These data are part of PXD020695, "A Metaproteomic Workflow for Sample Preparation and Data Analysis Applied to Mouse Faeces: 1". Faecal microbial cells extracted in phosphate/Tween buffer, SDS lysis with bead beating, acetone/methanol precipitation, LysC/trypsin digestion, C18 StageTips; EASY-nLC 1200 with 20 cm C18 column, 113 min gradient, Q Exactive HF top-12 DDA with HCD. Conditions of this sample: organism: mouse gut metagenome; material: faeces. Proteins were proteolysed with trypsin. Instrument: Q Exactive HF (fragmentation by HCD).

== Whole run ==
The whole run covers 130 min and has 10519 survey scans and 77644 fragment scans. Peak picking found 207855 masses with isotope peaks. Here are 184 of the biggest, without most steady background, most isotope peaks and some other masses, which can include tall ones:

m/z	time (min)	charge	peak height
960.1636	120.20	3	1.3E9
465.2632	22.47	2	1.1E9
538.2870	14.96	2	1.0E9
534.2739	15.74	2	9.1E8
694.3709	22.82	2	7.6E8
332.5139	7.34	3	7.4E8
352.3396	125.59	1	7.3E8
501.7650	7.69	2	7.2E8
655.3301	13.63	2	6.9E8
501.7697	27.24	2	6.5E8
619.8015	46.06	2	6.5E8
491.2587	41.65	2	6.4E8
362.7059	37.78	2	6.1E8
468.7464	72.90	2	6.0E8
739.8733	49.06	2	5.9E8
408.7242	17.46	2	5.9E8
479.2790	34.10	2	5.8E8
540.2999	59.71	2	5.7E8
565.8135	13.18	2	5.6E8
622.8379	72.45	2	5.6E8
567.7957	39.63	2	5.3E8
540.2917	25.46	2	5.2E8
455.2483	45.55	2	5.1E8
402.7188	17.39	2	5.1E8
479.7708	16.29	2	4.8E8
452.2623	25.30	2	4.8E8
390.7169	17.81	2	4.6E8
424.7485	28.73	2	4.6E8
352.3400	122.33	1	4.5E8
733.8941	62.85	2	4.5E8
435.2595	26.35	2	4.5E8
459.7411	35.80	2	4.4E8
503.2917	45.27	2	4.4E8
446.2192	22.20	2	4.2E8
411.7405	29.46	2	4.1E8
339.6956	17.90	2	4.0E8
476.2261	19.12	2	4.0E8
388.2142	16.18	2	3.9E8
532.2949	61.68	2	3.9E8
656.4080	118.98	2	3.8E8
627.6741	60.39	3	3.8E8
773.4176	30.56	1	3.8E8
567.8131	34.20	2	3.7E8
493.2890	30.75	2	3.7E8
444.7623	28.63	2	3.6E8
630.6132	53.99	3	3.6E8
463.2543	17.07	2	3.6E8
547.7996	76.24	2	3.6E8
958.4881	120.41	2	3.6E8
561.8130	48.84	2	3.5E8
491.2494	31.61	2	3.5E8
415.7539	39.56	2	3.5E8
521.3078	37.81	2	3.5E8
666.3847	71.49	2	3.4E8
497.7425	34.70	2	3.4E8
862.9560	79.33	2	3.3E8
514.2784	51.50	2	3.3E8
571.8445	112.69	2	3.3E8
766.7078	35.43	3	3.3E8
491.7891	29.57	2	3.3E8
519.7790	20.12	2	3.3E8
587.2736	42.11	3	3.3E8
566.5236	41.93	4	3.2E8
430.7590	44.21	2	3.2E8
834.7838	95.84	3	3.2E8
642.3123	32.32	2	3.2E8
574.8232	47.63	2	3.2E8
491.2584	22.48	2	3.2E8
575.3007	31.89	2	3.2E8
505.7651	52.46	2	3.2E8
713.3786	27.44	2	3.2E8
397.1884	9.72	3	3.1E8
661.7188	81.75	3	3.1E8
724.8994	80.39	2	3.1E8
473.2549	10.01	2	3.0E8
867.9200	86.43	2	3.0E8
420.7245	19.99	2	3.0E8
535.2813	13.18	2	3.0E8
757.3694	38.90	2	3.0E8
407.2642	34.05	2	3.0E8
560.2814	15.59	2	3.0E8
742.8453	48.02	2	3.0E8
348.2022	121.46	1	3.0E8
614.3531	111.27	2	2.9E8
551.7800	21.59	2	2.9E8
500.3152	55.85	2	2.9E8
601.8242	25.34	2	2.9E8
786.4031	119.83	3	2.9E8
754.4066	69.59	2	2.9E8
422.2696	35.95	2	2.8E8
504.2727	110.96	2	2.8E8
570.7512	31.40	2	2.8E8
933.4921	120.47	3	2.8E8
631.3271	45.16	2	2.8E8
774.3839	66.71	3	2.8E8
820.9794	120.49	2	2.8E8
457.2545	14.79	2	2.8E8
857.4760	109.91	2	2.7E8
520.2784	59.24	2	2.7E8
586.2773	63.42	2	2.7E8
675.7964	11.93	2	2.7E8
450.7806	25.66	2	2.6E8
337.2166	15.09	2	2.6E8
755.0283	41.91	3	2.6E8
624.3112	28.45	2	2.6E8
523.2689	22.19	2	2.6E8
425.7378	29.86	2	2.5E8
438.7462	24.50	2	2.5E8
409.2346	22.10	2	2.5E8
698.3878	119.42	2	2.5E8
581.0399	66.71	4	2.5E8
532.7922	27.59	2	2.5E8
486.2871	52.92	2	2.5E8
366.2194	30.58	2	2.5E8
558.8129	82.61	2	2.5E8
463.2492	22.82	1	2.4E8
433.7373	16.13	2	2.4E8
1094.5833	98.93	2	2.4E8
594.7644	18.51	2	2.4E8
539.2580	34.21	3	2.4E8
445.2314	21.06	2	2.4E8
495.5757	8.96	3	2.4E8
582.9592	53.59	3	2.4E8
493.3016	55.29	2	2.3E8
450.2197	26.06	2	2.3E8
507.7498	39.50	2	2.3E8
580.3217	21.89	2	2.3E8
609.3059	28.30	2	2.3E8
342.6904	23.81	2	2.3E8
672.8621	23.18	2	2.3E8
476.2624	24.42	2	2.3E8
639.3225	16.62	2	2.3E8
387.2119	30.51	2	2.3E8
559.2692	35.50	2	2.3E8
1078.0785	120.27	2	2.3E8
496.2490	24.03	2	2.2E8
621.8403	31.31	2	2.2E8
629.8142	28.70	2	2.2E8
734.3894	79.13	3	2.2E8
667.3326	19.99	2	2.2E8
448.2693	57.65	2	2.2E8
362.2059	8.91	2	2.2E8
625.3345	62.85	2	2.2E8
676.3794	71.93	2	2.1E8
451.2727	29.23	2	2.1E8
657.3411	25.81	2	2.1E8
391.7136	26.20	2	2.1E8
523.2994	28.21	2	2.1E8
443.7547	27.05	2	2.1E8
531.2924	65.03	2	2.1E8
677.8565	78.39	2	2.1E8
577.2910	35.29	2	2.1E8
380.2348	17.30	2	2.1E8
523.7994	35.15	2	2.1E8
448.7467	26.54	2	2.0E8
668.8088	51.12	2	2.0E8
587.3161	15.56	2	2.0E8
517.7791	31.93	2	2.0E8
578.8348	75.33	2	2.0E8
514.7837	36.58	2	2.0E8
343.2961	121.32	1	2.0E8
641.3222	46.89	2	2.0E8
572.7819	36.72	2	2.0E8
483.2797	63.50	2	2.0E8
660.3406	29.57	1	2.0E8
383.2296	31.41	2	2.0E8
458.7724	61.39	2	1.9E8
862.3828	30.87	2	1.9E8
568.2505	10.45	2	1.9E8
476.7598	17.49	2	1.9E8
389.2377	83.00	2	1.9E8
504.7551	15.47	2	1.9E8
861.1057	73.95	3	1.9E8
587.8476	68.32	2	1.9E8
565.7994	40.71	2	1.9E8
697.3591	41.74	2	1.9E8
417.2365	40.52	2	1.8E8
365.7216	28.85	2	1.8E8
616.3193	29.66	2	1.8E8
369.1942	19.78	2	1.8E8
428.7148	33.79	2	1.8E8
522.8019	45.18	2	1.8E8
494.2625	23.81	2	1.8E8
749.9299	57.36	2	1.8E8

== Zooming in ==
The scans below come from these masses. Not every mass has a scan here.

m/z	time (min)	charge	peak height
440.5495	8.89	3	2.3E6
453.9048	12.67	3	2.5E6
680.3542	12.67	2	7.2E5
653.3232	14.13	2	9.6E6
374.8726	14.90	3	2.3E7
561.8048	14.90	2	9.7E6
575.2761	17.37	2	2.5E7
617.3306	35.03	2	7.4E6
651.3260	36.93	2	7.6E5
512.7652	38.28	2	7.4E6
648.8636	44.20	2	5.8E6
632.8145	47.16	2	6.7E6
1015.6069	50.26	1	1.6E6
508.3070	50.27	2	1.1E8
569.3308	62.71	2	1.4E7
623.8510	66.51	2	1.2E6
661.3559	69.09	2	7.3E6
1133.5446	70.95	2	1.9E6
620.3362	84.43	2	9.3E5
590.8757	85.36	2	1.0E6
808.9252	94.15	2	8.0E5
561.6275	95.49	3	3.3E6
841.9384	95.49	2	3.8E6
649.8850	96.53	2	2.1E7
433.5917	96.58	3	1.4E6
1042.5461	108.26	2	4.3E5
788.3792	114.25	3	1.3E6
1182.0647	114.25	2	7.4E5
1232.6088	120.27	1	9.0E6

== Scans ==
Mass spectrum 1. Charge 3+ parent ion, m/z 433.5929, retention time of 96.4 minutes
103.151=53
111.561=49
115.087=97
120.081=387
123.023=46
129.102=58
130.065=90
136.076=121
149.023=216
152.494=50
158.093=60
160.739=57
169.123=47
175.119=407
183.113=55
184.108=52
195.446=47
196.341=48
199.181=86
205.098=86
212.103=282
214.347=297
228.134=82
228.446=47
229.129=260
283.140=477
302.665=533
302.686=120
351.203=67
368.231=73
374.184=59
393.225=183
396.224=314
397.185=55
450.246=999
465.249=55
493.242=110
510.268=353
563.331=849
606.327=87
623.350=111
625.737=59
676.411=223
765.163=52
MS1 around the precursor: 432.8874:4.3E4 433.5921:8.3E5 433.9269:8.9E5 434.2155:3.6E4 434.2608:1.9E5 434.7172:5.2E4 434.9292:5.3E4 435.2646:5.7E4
What each peak is:
175.119 y1
393.225 y3
450.246 y4
563.331 y5
676.411 y6
228.134 b2
510.268 b5
623.350 b6
158.093 y1-NH3
229.129 y2-NH3
493.242 b5-NH3
606.327 b6-NH3
184.108 internal-NP-CO
205.098 internal-GF
212.103 internal-NP
283.140 internal-PNA
396.224 internal-PNAL
397.185 internal-NPNA
120.081 Imm-F
Suggested sequence: INPNALIIGFAR
Certainty: 99%
Could also be: none

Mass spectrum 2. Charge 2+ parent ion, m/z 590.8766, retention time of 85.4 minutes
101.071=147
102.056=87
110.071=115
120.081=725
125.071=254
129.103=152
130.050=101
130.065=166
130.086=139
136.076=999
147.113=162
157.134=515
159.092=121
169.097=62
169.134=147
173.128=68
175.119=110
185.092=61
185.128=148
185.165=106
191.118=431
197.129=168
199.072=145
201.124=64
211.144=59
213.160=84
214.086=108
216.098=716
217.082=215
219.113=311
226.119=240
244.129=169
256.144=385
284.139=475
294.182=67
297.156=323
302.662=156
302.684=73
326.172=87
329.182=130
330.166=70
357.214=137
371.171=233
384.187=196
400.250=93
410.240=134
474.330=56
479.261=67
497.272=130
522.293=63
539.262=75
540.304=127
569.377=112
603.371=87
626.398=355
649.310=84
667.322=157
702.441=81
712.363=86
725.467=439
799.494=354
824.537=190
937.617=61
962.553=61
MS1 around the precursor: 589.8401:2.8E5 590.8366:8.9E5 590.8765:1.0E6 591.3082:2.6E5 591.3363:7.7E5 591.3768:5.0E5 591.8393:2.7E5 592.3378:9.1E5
What each peak is:
175.119 y1
569.377 y5
626.398 y6
725.467 y7
824.537 y8
937.617 y9
244.129 b3
357.214 b4
226.119 b3-H2O
Suggested sequence: GSVLVVGPLLAR
Certainty: 90%
Could also be: none

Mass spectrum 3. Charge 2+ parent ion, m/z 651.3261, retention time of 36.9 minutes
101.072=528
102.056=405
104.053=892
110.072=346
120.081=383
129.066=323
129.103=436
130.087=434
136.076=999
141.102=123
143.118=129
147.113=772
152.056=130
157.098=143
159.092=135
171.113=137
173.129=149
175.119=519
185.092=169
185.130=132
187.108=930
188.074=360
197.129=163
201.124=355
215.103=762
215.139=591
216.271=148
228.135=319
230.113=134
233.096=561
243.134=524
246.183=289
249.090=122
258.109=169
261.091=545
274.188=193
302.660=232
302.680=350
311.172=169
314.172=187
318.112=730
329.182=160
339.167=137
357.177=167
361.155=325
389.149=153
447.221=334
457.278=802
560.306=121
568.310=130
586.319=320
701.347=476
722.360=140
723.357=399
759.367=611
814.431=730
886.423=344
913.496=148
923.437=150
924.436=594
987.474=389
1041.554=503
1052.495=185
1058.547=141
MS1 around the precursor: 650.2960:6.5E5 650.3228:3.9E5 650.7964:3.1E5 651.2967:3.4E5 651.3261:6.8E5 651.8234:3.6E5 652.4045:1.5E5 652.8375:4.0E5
What each peak is:
147.113 y1
246.183 y2
457.278 y4
586.319 y5
701.347 y6
814.431 y7
913.496 y8
1041.554 y10
261.091 b2
318.112 b3
389.149 b4
129.103 y1-H2O
130.087 y1-NH3
568.310 y5-H2O
233.096 a2
361.155 a4
228.135 internal-GAV
258.109 internal-EGA
311.172 internal-PNV
357.177 internal-EGAV
102.056 Imm-E
104.053 Imm-M
Suggested sequence: MEGAVLDEPNVK
Certainty: 99%
Could also be: none

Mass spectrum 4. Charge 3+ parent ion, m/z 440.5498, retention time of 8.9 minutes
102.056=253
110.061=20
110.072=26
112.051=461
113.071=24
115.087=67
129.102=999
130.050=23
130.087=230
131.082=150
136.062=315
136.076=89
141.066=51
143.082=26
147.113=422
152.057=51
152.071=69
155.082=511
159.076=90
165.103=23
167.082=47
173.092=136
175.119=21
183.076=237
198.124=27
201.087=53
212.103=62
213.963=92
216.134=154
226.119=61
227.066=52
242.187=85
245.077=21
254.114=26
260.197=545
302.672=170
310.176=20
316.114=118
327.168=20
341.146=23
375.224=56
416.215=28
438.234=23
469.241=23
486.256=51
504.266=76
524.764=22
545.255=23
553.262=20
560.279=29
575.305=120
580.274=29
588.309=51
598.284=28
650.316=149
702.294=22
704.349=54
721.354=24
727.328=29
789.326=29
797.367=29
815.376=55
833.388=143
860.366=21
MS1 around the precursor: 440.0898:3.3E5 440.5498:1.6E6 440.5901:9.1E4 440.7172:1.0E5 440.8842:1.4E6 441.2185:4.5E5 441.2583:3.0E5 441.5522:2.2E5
What each peak is: none made
Suggested sequence: unidentified

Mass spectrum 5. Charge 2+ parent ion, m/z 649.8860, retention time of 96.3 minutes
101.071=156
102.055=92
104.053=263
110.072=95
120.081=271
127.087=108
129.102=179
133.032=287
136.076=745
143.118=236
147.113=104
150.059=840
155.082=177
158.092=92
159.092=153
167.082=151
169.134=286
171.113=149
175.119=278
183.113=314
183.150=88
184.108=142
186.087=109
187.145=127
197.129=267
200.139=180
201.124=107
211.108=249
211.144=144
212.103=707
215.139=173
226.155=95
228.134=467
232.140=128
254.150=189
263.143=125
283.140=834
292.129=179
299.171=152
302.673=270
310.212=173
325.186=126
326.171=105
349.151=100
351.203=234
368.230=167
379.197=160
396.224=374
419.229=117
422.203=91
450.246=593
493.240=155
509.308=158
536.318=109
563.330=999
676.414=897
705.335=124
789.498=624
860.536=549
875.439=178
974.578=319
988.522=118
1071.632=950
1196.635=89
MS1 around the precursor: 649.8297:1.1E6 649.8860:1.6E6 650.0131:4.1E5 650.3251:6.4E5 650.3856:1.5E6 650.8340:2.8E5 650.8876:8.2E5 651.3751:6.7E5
Same neutral mass as scan 1, at another charge and at about the same time. Shared peaks include that scan's b2, y1, y4, y5 and y6.
What each peak is:
175.119 y1
450.246 y4
563.330 y5
676.414 y6
789.498 y7
860.536 y8
974.578 y9
1071.632 y10
536.318 y10²⁺
228.134 b2
325.186 b3
158.092 y1-NH3
211.108 b2-NH3
422.203 b4-NH3
493.240 b5-NH3
200.139 a2
143.118 internal-IG-CO
171.113 internal-IG
184.108 internal-NP-CO
186.087 internal-NA
212.103 internal-NP
283.140 internal-PNA
299.171 internal-NAL
396.224 internal-PNAL
509.308 internal-PNALI
120.081 Imm-F
Suggested sequence: INPNALIIGFAR
Certainty: 99%
Could also be: none

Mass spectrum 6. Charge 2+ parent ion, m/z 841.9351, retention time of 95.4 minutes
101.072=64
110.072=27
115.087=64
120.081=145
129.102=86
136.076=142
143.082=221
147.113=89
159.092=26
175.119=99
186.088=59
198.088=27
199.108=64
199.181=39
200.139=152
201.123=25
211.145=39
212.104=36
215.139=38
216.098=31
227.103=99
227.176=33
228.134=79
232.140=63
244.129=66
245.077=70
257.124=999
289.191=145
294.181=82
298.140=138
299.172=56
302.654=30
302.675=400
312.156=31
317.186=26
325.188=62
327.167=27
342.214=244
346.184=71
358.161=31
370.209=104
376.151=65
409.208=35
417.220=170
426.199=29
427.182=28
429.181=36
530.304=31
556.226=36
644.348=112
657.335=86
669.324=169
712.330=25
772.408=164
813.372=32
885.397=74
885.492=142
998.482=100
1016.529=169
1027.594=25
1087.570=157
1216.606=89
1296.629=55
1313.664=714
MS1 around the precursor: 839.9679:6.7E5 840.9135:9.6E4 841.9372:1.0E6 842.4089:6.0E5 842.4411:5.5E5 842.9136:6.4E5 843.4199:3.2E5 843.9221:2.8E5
What each peak is:
175.119 y1
232.140 y2
346.184 y3
417.220 y4
530.304 y5
644.348 y6
772.408 y7
885.492 y8
1016.529 y9
1087.570 y10
1216.606 y11
1313.664 y12
657.335 y12²⁺
143.082 b2
257.124 b3
370.209 b4
1296.629 y12-NH3
115.087 a2
342.214 a4
186.088 internal-AN
199.108 internal-PE-CO
200.139 internal-NL-CO
211.145 internal-LP
227.103 internal-PE
228.134 internal-NL
298.140 internal-PEA
299.172 internal-ANL
325.188 internal-NLP
429.181 internal-PEAM
101.072 Imm-Q
Suggested sequence: AANLPEAMIQNIANGR
Certainty: 99%
Could also be: none

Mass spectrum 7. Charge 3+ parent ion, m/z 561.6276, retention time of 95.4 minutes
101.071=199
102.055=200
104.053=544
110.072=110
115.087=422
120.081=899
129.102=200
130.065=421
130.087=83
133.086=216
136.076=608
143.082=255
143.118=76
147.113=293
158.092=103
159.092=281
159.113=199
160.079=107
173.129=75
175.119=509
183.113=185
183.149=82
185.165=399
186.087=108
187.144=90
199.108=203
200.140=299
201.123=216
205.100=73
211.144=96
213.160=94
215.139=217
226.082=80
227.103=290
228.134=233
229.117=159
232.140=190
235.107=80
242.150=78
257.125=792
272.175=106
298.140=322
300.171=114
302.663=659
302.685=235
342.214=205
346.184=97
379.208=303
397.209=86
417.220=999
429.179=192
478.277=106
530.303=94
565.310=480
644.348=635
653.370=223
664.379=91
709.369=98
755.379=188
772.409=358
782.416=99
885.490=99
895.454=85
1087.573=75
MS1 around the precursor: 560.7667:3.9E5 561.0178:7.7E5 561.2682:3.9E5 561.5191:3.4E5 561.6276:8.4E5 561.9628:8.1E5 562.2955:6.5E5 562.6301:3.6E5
The same neutral mass as scan 6, at another charge and at about the same time. The peaks in common include that scan's y2, y3, y4, y5, y6, y7, y8 and y10.
What each peak is:
175.119 y1
232.140 y2
346.184 y3
417.220 y4
530.303 y5
644.348 y6
772.409 y7
885.490 y8
1087.573 y10
143.082 b2
257.125 b3
158.092 y1-NH3
755.379 y7-NH3
115.087 a2
298.140 internal-PEA
429.179 internal-PEAM
101.071 Imm-Q
102.055 Imm-E
104.053 Imm-M
Suggested sequence: AANLPEAMIQNIANGR
Certainty: 99%
Could also be: none

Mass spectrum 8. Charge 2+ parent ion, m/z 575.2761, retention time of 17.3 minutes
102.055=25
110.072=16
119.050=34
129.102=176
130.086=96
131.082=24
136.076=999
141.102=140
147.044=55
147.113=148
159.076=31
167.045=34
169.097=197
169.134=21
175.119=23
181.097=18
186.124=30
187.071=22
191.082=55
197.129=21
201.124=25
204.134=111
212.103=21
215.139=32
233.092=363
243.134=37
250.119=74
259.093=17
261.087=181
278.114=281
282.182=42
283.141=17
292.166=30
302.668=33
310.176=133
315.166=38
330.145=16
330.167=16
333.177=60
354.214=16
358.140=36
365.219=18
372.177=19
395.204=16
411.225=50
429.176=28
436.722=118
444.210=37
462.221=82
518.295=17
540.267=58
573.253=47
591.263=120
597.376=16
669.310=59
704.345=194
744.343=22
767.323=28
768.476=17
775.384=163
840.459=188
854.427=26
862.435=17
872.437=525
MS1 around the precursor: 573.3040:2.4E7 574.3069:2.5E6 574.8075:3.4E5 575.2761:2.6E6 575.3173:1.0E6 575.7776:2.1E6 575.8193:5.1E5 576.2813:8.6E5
What each peak is:
147.113 y1
204.134 y2
333.177 y3
462.221 y4
591.263 y5
704.345 y6
775.384 y7
872.437 y8
436.722 y8²⁺
278.114 b2
129.102 y1-H2O
130.086 y1-NH3
186.124 y2-H2O
315.166 y3-H2O
444.210 y4-H2O
573.253 y5-H2O
854.427 y8-H2O
261.087 b2-NH3
358.140 b3-NH3
429.176 b4-NH3
250.119 a2
141.102 internal-PA-CO
159.076 internal-EG-CO
169.097 internal-PA
187.071 internal-EG
212.103 internal-NP
215.139 internal-LE-CO
243.134 internal-LE
259.093 internal-EE
282.182 internal-PAL
283.141 internal-NPA
372.177 internal-LEE
411.225 internal-PALE
540.267 internal-PALEE
669.310 internal-PALEEE
102.055 Imm-E
136.076 Imm-Y
Suggested sequence: YNPALEEEGK
Certainty: 99%
Could also be: none

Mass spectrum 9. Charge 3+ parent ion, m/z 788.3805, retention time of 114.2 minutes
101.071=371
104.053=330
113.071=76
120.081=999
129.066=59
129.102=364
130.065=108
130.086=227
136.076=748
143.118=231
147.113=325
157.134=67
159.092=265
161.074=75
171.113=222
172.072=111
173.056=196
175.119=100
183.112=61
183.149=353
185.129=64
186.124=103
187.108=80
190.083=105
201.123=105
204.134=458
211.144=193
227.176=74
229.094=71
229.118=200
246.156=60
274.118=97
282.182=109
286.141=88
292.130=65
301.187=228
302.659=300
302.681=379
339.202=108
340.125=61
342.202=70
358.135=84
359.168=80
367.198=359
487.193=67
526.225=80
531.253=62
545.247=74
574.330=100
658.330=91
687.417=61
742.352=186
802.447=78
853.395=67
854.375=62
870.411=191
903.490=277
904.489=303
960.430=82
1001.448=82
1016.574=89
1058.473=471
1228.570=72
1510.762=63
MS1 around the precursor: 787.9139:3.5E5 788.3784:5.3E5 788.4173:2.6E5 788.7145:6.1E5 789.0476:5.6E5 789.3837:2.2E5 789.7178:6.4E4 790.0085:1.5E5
What each peak is:
147.113 y1
204.134 y2
367.198 y3
742.352 y6
870.411 y7
1001.448 y8
1058.473 y9
1228.570 y11
173.056 b2
358.135 b4
854.375 b8
129.102 y1-H2O
130.086 y1-NH3
186.124 y2-H2O
187.108 y2-NH3
340.125 b4-H2O
487.193 b5-H2O
129.066 internal-AG
143.118 internal-GI-CO
157.134 internal-LA-CO
171.113 internal-GI
183.149 internal-PL-CO
185.129 internal-LA
211.144 internal-PL
229.094 internal-NN
274.118 internal-GFS-H2O
282.182 internal-PLA
292.130 internal-GFS
339.202 internal-PLAG
101.071 Imm-Q
104.053 Imm-M
120.081 Imm-F
136.076 Imm-Y
Suggested sequence: DGQGFSVYPLAGIGMQNNFYGK
Certainty: 99%
Could also be: none

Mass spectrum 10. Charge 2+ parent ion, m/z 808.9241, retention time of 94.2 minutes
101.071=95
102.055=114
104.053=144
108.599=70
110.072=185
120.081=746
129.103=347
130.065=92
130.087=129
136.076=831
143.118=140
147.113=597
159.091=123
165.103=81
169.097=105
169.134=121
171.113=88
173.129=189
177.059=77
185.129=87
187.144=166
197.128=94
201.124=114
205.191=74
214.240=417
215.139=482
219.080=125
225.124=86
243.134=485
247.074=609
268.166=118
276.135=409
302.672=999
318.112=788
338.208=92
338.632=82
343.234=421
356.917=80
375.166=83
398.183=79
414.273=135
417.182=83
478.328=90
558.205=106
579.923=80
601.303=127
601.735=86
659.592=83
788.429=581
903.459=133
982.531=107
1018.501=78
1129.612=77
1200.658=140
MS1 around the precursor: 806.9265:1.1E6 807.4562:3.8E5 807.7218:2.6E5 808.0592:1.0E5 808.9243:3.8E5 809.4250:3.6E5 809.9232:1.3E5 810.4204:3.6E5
What each peak is:
147.113 y1
343.234 y3
414.273 y4
788.429 y7
903.459 y8
1129.612 y10
1200.658 y11
247.074 b2
318.112 b3
417.182 b4
601.303 b6
129.103 y1-H2O
130.087 y1-NH3
219.080 a2
143.118 internal-AV-CO
169.097 internal-AP
169.134 internal-PV-CO
171.113 internal-AV
185.129 internal-AL
197.128 internal-PV
268.166 internal-APV
375.166 internal-PNY
104.053 Imm-M
136.076 Imm-Y
Suggested sequence: DMAVALLDPNYAPVK
Certainty: 99%
Could also be: none

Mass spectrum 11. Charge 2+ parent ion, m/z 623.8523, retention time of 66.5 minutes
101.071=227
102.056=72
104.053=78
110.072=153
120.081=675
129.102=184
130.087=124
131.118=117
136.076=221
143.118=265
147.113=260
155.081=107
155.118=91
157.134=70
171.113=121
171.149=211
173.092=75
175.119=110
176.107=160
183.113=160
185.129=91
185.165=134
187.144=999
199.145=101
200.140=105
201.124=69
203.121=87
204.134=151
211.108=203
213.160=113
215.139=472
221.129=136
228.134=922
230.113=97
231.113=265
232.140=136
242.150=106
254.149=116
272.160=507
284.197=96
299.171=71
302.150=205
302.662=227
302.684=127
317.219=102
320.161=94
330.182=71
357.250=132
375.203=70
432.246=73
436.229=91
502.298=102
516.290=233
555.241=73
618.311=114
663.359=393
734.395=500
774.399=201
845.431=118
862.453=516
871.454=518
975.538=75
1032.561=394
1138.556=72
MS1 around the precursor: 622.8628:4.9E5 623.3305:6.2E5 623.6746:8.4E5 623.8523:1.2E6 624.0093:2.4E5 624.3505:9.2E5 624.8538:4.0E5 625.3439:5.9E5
What each peak is:
175.119 y1
232.140 y2
516.290 y5
663.359 y6
734.395 y7
862.453 y8
975.538 y9
1032.561 y10
215.139 b2
272.160 b3
845.431 y8-NH3
254.149 b3-H2O
187.144 a2
143.118 internal-LG-CO
171.113 internal-LG
200.140 internal-QV-CO
228.134 internal-QV
242.150 internal-IQ
284.197 internal-LGI
299.171 internal-GIQ
101.071 Imm-Q
120.081 Imm-F
Suggested sequence: TLGIQAFGQVGR
Certainty: 99%
Could also be: none

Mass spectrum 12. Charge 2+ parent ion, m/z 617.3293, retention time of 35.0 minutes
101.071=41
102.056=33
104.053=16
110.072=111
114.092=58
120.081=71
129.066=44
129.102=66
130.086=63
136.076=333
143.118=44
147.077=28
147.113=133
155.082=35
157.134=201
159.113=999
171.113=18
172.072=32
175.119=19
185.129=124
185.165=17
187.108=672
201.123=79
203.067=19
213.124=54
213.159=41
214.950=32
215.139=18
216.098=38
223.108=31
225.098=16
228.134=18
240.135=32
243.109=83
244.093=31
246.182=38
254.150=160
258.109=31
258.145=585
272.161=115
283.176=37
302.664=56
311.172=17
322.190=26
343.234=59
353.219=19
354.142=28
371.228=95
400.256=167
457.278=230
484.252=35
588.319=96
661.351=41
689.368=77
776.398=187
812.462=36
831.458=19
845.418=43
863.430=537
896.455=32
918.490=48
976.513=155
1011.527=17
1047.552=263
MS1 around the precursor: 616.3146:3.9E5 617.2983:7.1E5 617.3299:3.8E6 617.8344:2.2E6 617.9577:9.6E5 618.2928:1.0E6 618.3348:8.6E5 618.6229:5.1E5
What each peak is:
147.113 y1
246.182 y2
400.256 y4
457.278 y5
588.319 y6
689.368 y7
776.398 y8
863.430 y9
976.513 y10
1047.552 y11
187.108 b2
258.145 b3
371.228 b4
129.102 y1-H2O
130.086 y1-NH3
845.418 y9-H2O
240.135 b3-H2O
353.219 b4-H2O
159.113 a2
343.234 a4
143.118 internal-VA-CO
155.082 internal-GP
157.134 internal-AI-CO
171.113 internal-VA
185.129 internal-AI
201.123 internal-IS
254.150 internal-PGV
272.161 internal-AIS
311.172 internal-GPGV
104.053 Imm-M
Suggested sequence: SVAISSTMGPGVK
Certainty: 99%
Could also be: none

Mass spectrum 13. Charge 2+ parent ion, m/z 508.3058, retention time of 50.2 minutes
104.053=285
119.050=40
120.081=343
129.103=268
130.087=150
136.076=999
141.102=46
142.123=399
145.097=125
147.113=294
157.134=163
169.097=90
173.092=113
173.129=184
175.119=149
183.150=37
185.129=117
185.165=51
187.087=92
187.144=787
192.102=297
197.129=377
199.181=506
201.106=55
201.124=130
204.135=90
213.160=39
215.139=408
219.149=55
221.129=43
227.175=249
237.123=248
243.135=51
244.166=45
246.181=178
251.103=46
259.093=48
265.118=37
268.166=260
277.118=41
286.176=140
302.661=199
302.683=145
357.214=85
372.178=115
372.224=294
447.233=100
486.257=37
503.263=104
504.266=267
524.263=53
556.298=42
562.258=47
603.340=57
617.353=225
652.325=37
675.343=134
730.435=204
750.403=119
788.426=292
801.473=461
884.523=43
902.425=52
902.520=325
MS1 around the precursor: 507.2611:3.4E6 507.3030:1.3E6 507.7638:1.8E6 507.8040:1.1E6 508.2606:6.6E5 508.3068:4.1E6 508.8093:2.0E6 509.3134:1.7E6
What each peak is:
147.113 y1
246.181 y2
504.266 y4
617.353 y5
730.435 y6
801.473 y7
902.520 y8
215.139 b2
286.176 b3
129.103 y1-H2O
130.087 y1-NH3
357.214 y3-H2O
486.257 y4-H2O
197.129 b2-H2O
268.166 b3-H2O
187.144 a2
372.178 internal-IEE
Suggested sequence: ITALIEEVK
Certainty: 99%
Could also be: none

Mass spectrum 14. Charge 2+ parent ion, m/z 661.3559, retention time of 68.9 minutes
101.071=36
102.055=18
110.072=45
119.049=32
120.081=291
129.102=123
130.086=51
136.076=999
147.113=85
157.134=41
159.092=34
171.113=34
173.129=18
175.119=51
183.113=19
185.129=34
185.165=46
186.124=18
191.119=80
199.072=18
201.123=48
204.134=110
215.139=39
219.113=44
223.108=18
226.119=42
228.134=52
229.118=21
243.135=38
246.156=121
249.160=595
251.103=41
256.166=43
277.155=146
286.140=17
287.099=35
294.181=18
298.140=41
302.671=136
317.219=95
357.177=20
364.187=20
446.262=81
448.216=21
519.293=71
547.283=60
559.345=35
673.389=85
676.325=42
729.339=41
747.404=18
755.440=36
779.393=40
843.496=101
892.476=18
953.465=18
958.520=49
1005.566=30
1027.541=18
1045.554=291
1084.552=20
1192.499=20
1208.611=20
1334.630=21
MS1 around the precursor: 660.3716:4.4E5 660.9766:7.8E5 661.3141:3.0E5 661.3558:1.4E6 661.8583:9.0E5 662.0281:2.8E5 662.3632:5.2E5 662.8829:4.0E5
What each peak is:
147.113 y1
204.134 y2
317.219 y3
446.262 y4
559.345 y5
673.389 y6
843.496 y8
958.520 y9
1045.554 y10
1208.611 y11
277.155 b2
364.187 b3
129.102 y1-H2O
130.086 y1-NH3
186.124 y2-H2O
1027.541 y10-H2O
249.160 a2
171.113 internal-GI
215.139 internal-LE-CO
223.108 internal-YS-CO
228.134 internal-IN
243.135 internal-LE
251.103 internal-YS
286.140 internal-DGI
357.177 internal-NLE
102.055 Imm-E
136.076 Imm-Y
Suggested sequence: LYSDGINLELGK
Certainty: 99%
Could also be: none

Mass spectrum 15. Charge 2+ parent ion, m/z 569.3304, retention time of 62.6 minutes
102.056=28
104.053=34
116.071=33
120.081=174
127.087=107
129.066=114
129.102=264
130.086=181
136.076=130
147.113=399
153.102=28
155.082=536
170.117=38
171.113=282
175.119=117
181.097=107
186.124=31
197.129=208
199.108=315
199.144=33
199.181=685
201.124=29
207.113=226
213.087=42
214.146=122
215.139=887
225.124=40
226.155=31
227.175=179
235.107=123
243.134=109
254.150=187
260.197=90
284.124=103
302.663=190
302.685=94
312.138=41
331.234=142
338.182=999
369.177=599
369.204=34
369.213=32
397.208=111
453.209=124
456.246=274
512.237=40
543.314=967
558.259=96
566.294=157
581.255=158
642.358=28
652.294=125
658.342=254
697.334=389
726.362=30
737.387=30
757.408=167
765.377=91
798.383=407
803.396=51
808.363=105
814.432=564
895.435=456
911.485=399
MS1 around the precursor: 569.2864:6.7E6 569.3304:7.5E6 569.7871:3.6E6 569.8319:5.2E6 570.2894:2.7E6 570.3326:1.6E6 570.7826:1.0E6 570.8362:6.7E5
What each peak is:
147.113 y1
260.197 y2
331.234 y3
543.314 y5
658.342 y6
757.408 y7
814.432 y8
911.485 y9
456.246 y9²⁺
227.175 b2
129.102 y1-H2O
130.086 y1-NH3
199.181 a2
254.150 internal-PGV
284.124 internal-PDA
369.177 internal-PGVD
397.208 internal-PDAL
581.255 internal-PGVDPD
Suggested sequence: LLPGVDPDALK
Certainty: 99%
Could also be: none

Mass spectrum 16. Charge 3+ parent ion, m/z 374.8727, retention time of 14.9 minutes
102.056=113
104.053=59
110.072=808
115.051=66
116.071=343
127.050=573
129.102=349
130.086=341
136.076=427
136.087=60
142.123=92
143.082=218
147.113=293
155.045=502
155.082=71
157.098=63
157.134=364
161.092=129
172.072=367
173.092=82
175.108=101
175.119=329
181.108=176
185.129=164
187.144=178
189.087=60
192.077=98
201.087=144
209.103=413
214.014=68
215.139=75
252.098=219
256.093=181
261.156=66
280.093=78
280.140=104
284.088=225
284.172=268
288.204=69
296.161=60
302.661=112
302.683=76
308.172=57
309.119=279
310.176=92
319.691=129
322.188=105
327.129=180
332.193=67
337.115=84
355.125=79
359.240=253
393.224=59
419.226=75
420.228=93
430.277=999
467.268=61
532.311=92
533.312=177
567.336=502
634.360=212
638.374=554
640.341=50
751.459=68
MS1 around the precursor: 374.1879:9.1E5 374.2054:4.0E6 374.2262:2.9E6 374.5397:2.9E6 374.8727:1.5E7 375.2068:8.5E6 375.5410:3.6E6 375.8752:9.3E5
What each peak is:
175.119 y1
288.204 y2
359.240 y3
430.277 y4
567.336 y5
284.172 y5²⁺
638.374 y6
319.691 y6²⁺
751.459 y7
172.072 b2
467.268 y9-H2O²⁺
155.045 b2-NH3
284.088 b3-NH3
355.125 b4-NH3
143.082 internal-AA
157.134 internal-AI-CO
173.092 internal-EA-CO
181.108 internal-AH-CO
185.129 internal-AI
201.087 internal-EA
209.103 internal-AH
280.140 internal-AHA
322.188 internal-IAH
393.224 internal-AIAH
102.056 Imm-E
110.072 Imm-H
Suggested sequence: GNEAIAHAAIR
Certainty: 99%
Could also be: none

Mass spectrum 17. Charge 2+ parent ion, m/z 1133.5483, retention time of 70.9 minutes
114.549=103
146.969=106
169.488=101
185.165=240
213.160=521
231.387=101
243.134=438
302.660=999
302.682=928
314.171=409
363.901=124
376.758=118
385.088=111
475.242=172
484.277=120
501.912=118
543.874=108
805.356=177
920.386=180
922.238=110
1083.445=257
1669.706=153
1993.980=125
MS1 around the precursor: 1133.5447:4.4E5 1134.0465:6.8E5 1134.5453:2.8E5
What each peak is:
475.242 y3
805.356 y6
920.386 y7
1083.445 y8
1669.706 y14
213.160 b2
185.165 a2
314.171 internal-LEA
Suggested sequence: LVLEAAGSNTQVYDTNDWNR
Certainty: 90%
Could also be: none

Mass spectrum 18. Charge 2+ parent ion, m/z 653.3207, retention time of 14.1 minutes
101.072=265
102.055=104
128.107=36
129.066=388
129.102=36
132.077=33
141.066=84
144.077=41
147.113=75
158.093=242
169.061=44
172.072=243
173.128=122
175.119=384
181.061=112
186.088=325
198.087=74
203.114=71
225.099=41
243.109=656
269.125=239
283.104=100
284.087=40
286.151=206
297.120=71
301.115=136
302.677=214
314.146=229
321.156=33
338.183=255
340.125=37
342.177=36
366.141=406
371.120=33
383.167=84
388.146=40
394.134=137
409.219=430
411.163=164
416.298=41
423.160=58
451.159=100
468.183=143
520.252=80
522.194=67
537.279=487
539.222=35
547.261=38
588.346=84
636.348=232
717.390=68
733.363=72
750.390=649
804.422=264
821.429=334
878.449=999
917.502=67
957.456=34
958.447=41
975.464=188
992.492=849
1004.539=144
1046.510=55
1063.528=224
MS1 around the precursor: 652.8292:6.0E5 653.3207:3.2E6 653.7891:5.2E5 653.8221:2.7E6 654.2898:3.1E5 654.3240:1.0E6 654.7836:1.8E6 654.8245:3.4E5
What each peak is:
175.119 y1
338.183 y2
409.219 y3
537.279 y4
636.348 y5
750.390 y6
821.429 y7
878.449 y8
992.492 y9
1063.528 y10
129.066 b2
243.109 b3
314.146 b4
158.093 y1-NH3
321.156 y2-NH3
520.252 y4-NH3
733.363 y6-NH3
975.464 y9-NH3
1046.510 y10-NH3
225.099 b3-H2O
297.120 b4-NH3
411.163 b5-NH3
468.183 b6-NH3
539.222 b7-NH3
101.072 a2
286.151 a4
144.077 internal-NG-CO
172.072 internal-NG
186.088 internal-AN
342.177 internal-NVQ
Suggested sequence: GANANGANVQAYR
Certainty: 99%
Could also be: none

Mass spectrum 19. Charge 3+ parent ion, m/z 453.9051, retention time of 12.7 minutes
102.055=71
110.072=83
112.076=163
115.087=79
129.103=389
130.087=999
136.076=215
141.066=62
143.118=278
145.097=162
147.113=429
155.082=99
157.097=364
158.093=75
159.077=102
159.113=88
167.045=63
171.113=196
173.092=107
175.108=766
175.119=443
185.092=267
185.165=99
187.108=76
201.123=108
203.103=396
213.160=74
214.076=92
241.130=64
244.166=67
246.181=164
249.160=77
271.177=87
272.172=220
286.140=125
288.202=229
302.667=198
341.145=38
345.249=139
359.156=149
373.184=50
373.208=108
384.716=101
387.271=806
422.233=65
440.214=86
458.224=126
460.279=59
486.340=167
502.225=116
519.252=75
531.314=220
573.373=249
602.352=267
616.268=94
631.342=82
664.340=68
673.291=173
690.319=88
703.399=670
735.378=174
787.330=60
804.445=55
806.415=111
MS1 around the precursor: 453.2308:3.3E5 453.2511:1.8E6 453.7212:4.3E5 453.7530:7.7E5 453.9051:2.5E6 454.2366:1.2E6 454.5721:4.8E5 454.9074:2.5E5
What each peak is:
175.119 y1
288.202 y2
387.271 y3
486.340 y4
573.373 y5
373.184 b3
502.225 b4
616.268 b5
673.291 b6
787.330 b7
158.093 y1-NH3
271.177 y2-NH3
241.130 b2-NH3
102.055 Imm-E
Suggested sequence: TRDENGNSVVLR
Certainty: 99%
Could also be: none

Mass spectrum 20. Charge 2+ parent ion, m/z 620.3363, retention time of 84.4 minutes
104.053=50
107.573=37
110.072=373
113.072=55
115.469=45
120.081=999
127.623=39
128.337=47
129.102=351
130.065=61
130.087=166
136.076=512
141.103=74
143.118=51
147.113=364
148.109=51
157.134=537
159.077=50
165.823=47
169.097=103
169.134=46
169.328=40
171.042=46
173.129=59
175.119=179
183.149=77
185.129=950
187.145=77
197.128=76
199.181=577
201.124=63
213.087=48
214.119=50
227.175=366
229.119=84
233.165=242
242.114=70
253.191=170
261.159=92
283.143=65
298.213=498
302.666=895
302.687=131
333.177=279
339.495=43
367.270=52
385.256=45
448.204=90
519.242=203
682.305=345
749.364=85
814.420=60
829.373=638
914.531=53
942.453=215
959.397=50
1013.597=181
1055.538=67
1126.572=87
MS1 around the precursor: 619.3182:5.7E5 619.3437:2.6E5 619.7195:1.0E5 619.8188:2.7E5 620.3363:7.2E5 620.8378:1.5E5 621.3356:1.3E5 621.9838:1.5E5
What each peak is:
147.113 y1
333.177 y3
448.204 y4
519.242 y5
682.305 y6
829.373 y7
942.453 y8
1055.538 y9
1126.572 y10
185.129 b2
298.213 b3
129.102 y1-H2O
130.087 y1-NH3
157.134 a2
199.181 internal-LL-CO
227.175 internal-LL
233.165 internal-LF-CO
261.159 internal-LF
120.081 Imm-F
136.076 Imm-Y
Suggested sequence: IALLFYADGEK
Certainty: 99%
Could also be: none

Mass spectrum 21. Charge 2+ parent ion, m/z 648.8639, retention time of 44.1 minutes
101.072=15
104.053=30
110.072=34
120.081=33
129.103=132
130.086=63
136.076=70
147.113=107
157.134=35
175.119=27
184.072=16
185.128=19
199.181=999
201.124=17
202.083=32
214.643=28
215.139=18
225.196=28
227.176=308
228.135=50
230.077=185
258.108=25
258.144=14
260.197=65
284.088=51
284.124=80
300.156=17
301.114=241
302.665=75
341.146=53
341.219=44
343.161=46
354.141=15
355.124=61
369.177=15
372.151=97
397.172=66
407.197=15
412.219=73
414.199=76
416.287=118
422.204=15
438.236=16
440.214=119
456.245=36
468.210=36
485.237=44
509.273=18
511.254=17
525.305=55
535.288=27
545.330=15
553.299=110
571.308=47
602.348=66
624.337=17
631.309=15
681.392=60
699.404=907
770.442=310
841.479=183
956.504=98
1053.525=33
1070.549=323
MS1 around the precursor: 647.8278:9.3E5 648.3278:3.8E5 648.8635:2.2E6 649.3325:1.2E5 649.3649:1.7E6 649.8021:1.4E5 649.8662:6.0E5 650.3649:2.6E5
What each peak is: none made
Suggested sequence: unknown

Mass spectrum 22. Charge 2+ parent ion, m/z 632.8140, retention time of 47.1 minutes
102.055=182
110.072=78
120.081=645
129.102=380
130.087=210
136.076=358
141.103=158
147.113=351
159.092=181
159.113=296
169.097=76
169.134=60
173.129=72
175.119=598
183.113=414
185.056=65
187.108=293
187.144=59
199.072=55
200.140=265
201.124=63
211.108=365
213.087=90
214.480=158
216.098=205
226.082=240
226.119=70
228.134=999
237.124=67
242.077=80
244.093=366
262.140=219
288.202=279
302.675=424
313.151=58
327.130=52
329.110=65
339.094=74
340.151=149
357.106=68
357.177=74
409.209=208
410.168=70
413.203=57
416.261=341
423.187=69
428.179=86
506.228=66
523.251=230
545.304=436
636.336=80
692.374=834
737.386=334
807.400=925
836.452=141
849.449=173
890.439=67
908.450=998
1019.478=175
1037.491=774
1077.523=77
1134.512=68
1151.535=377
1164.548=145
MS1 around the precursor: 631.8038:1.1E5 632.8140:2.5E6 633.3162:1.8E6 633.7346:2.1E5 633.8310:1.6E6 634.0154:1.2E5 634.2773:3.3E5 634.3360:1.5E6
What each peak is:
175.119 y1
288.202 y2
416.261 y3
545.304 y4
692.374 y5
807.400 y6
908.450 y7
1037.491 y8
1151.535 y9
228.134 b2
357.177 b3
890.439 y7-H2O
1019.478 y8-H2O
1134.512 y9-NH3
211.108 b2-NH3
340.151 b3-NH3
200.140 a2
216.098 internal-NE-CO
226.082 internal-NE-H2O
244.093 internal-NE
102.055 Imm-E
120.081 Imm-F
Suggested sequence: INETDFEQIR
Certainty: 99%
Could also be: none

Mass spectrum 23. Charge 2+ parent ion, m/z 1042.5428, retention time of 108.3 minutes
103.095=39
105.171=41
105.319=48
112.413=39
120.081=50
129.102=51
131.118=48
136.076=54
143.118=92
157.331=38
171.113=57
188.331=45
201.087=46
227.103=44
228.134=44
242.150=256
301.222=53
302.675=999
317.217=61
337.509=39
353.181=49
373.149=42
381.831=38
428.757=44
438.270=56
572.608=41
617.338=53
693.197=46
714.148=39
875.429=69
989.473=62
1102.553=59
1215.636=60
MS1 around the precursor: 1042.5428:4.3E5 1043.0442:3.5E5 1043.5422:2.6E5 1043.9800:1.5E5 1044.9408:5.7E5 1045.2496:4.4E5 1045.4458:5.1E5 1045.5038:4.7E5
What each peak is:
317.217 y3
617.338 y5
875.429 y7
989.473 y8
1102.553 y9
1215.636 y10
171.113 b2
129.102 y1-H2O
143.118 a2
Suggested sequence: GILQAEGAEIINEENWGLK
Certainty: 90%
Could also be: none

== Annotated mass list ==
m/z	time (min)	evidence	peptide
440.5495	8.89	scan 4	no label
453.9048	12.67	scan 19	TRDENGNSVVLR
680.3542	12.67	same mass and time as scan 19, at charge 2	TRDENGNSVVLR
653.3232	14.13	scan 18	GANANGANVQAYR
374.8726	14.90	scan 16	GNEAIAHAAIR
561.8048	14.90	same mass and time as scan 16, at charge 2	GNEAIAHAAIR
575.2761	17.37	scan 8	YNPALEEEGK
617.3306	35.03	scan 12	SVAISSTMGPGVK
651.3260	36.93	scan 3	MEGAVLDEPNVK
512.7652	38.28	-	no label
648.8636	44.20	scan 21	no label
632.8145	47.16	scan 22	INETDFEQIR
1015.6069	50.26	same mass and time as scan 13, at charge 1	ITALIEEVK
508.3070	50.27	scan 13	ITALIEEVK
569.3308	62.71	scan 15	LLPGVDPDALK
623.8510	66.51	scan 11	TLGIQAFGQVGR
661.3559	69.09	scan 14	LYSDGINLELGK
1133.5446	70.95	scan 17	LVLEAAGSNTQVYDTNDWNR
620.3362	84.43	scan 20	IALLFYADGEK
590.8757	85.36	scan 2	GSVLVVGPLLAR
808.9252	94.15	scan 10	DMAVALLDPNYAPVK
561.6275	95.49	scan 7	AANLPEAMIQNIANGR
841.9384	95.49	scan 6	AANLPEAMIQNIANGR
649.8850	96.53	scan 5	INPNALIIGFAR
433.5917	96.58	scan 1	INPNALIIGFAR
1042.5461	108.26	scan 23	GILQAEGAEIINEENWGLK
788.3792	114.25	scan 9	DGQGFSVYPLAGIGMQNNFYGK
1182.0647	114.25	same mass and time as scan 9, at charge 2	DGQGFSVYPLAGIGMQNNFYGK
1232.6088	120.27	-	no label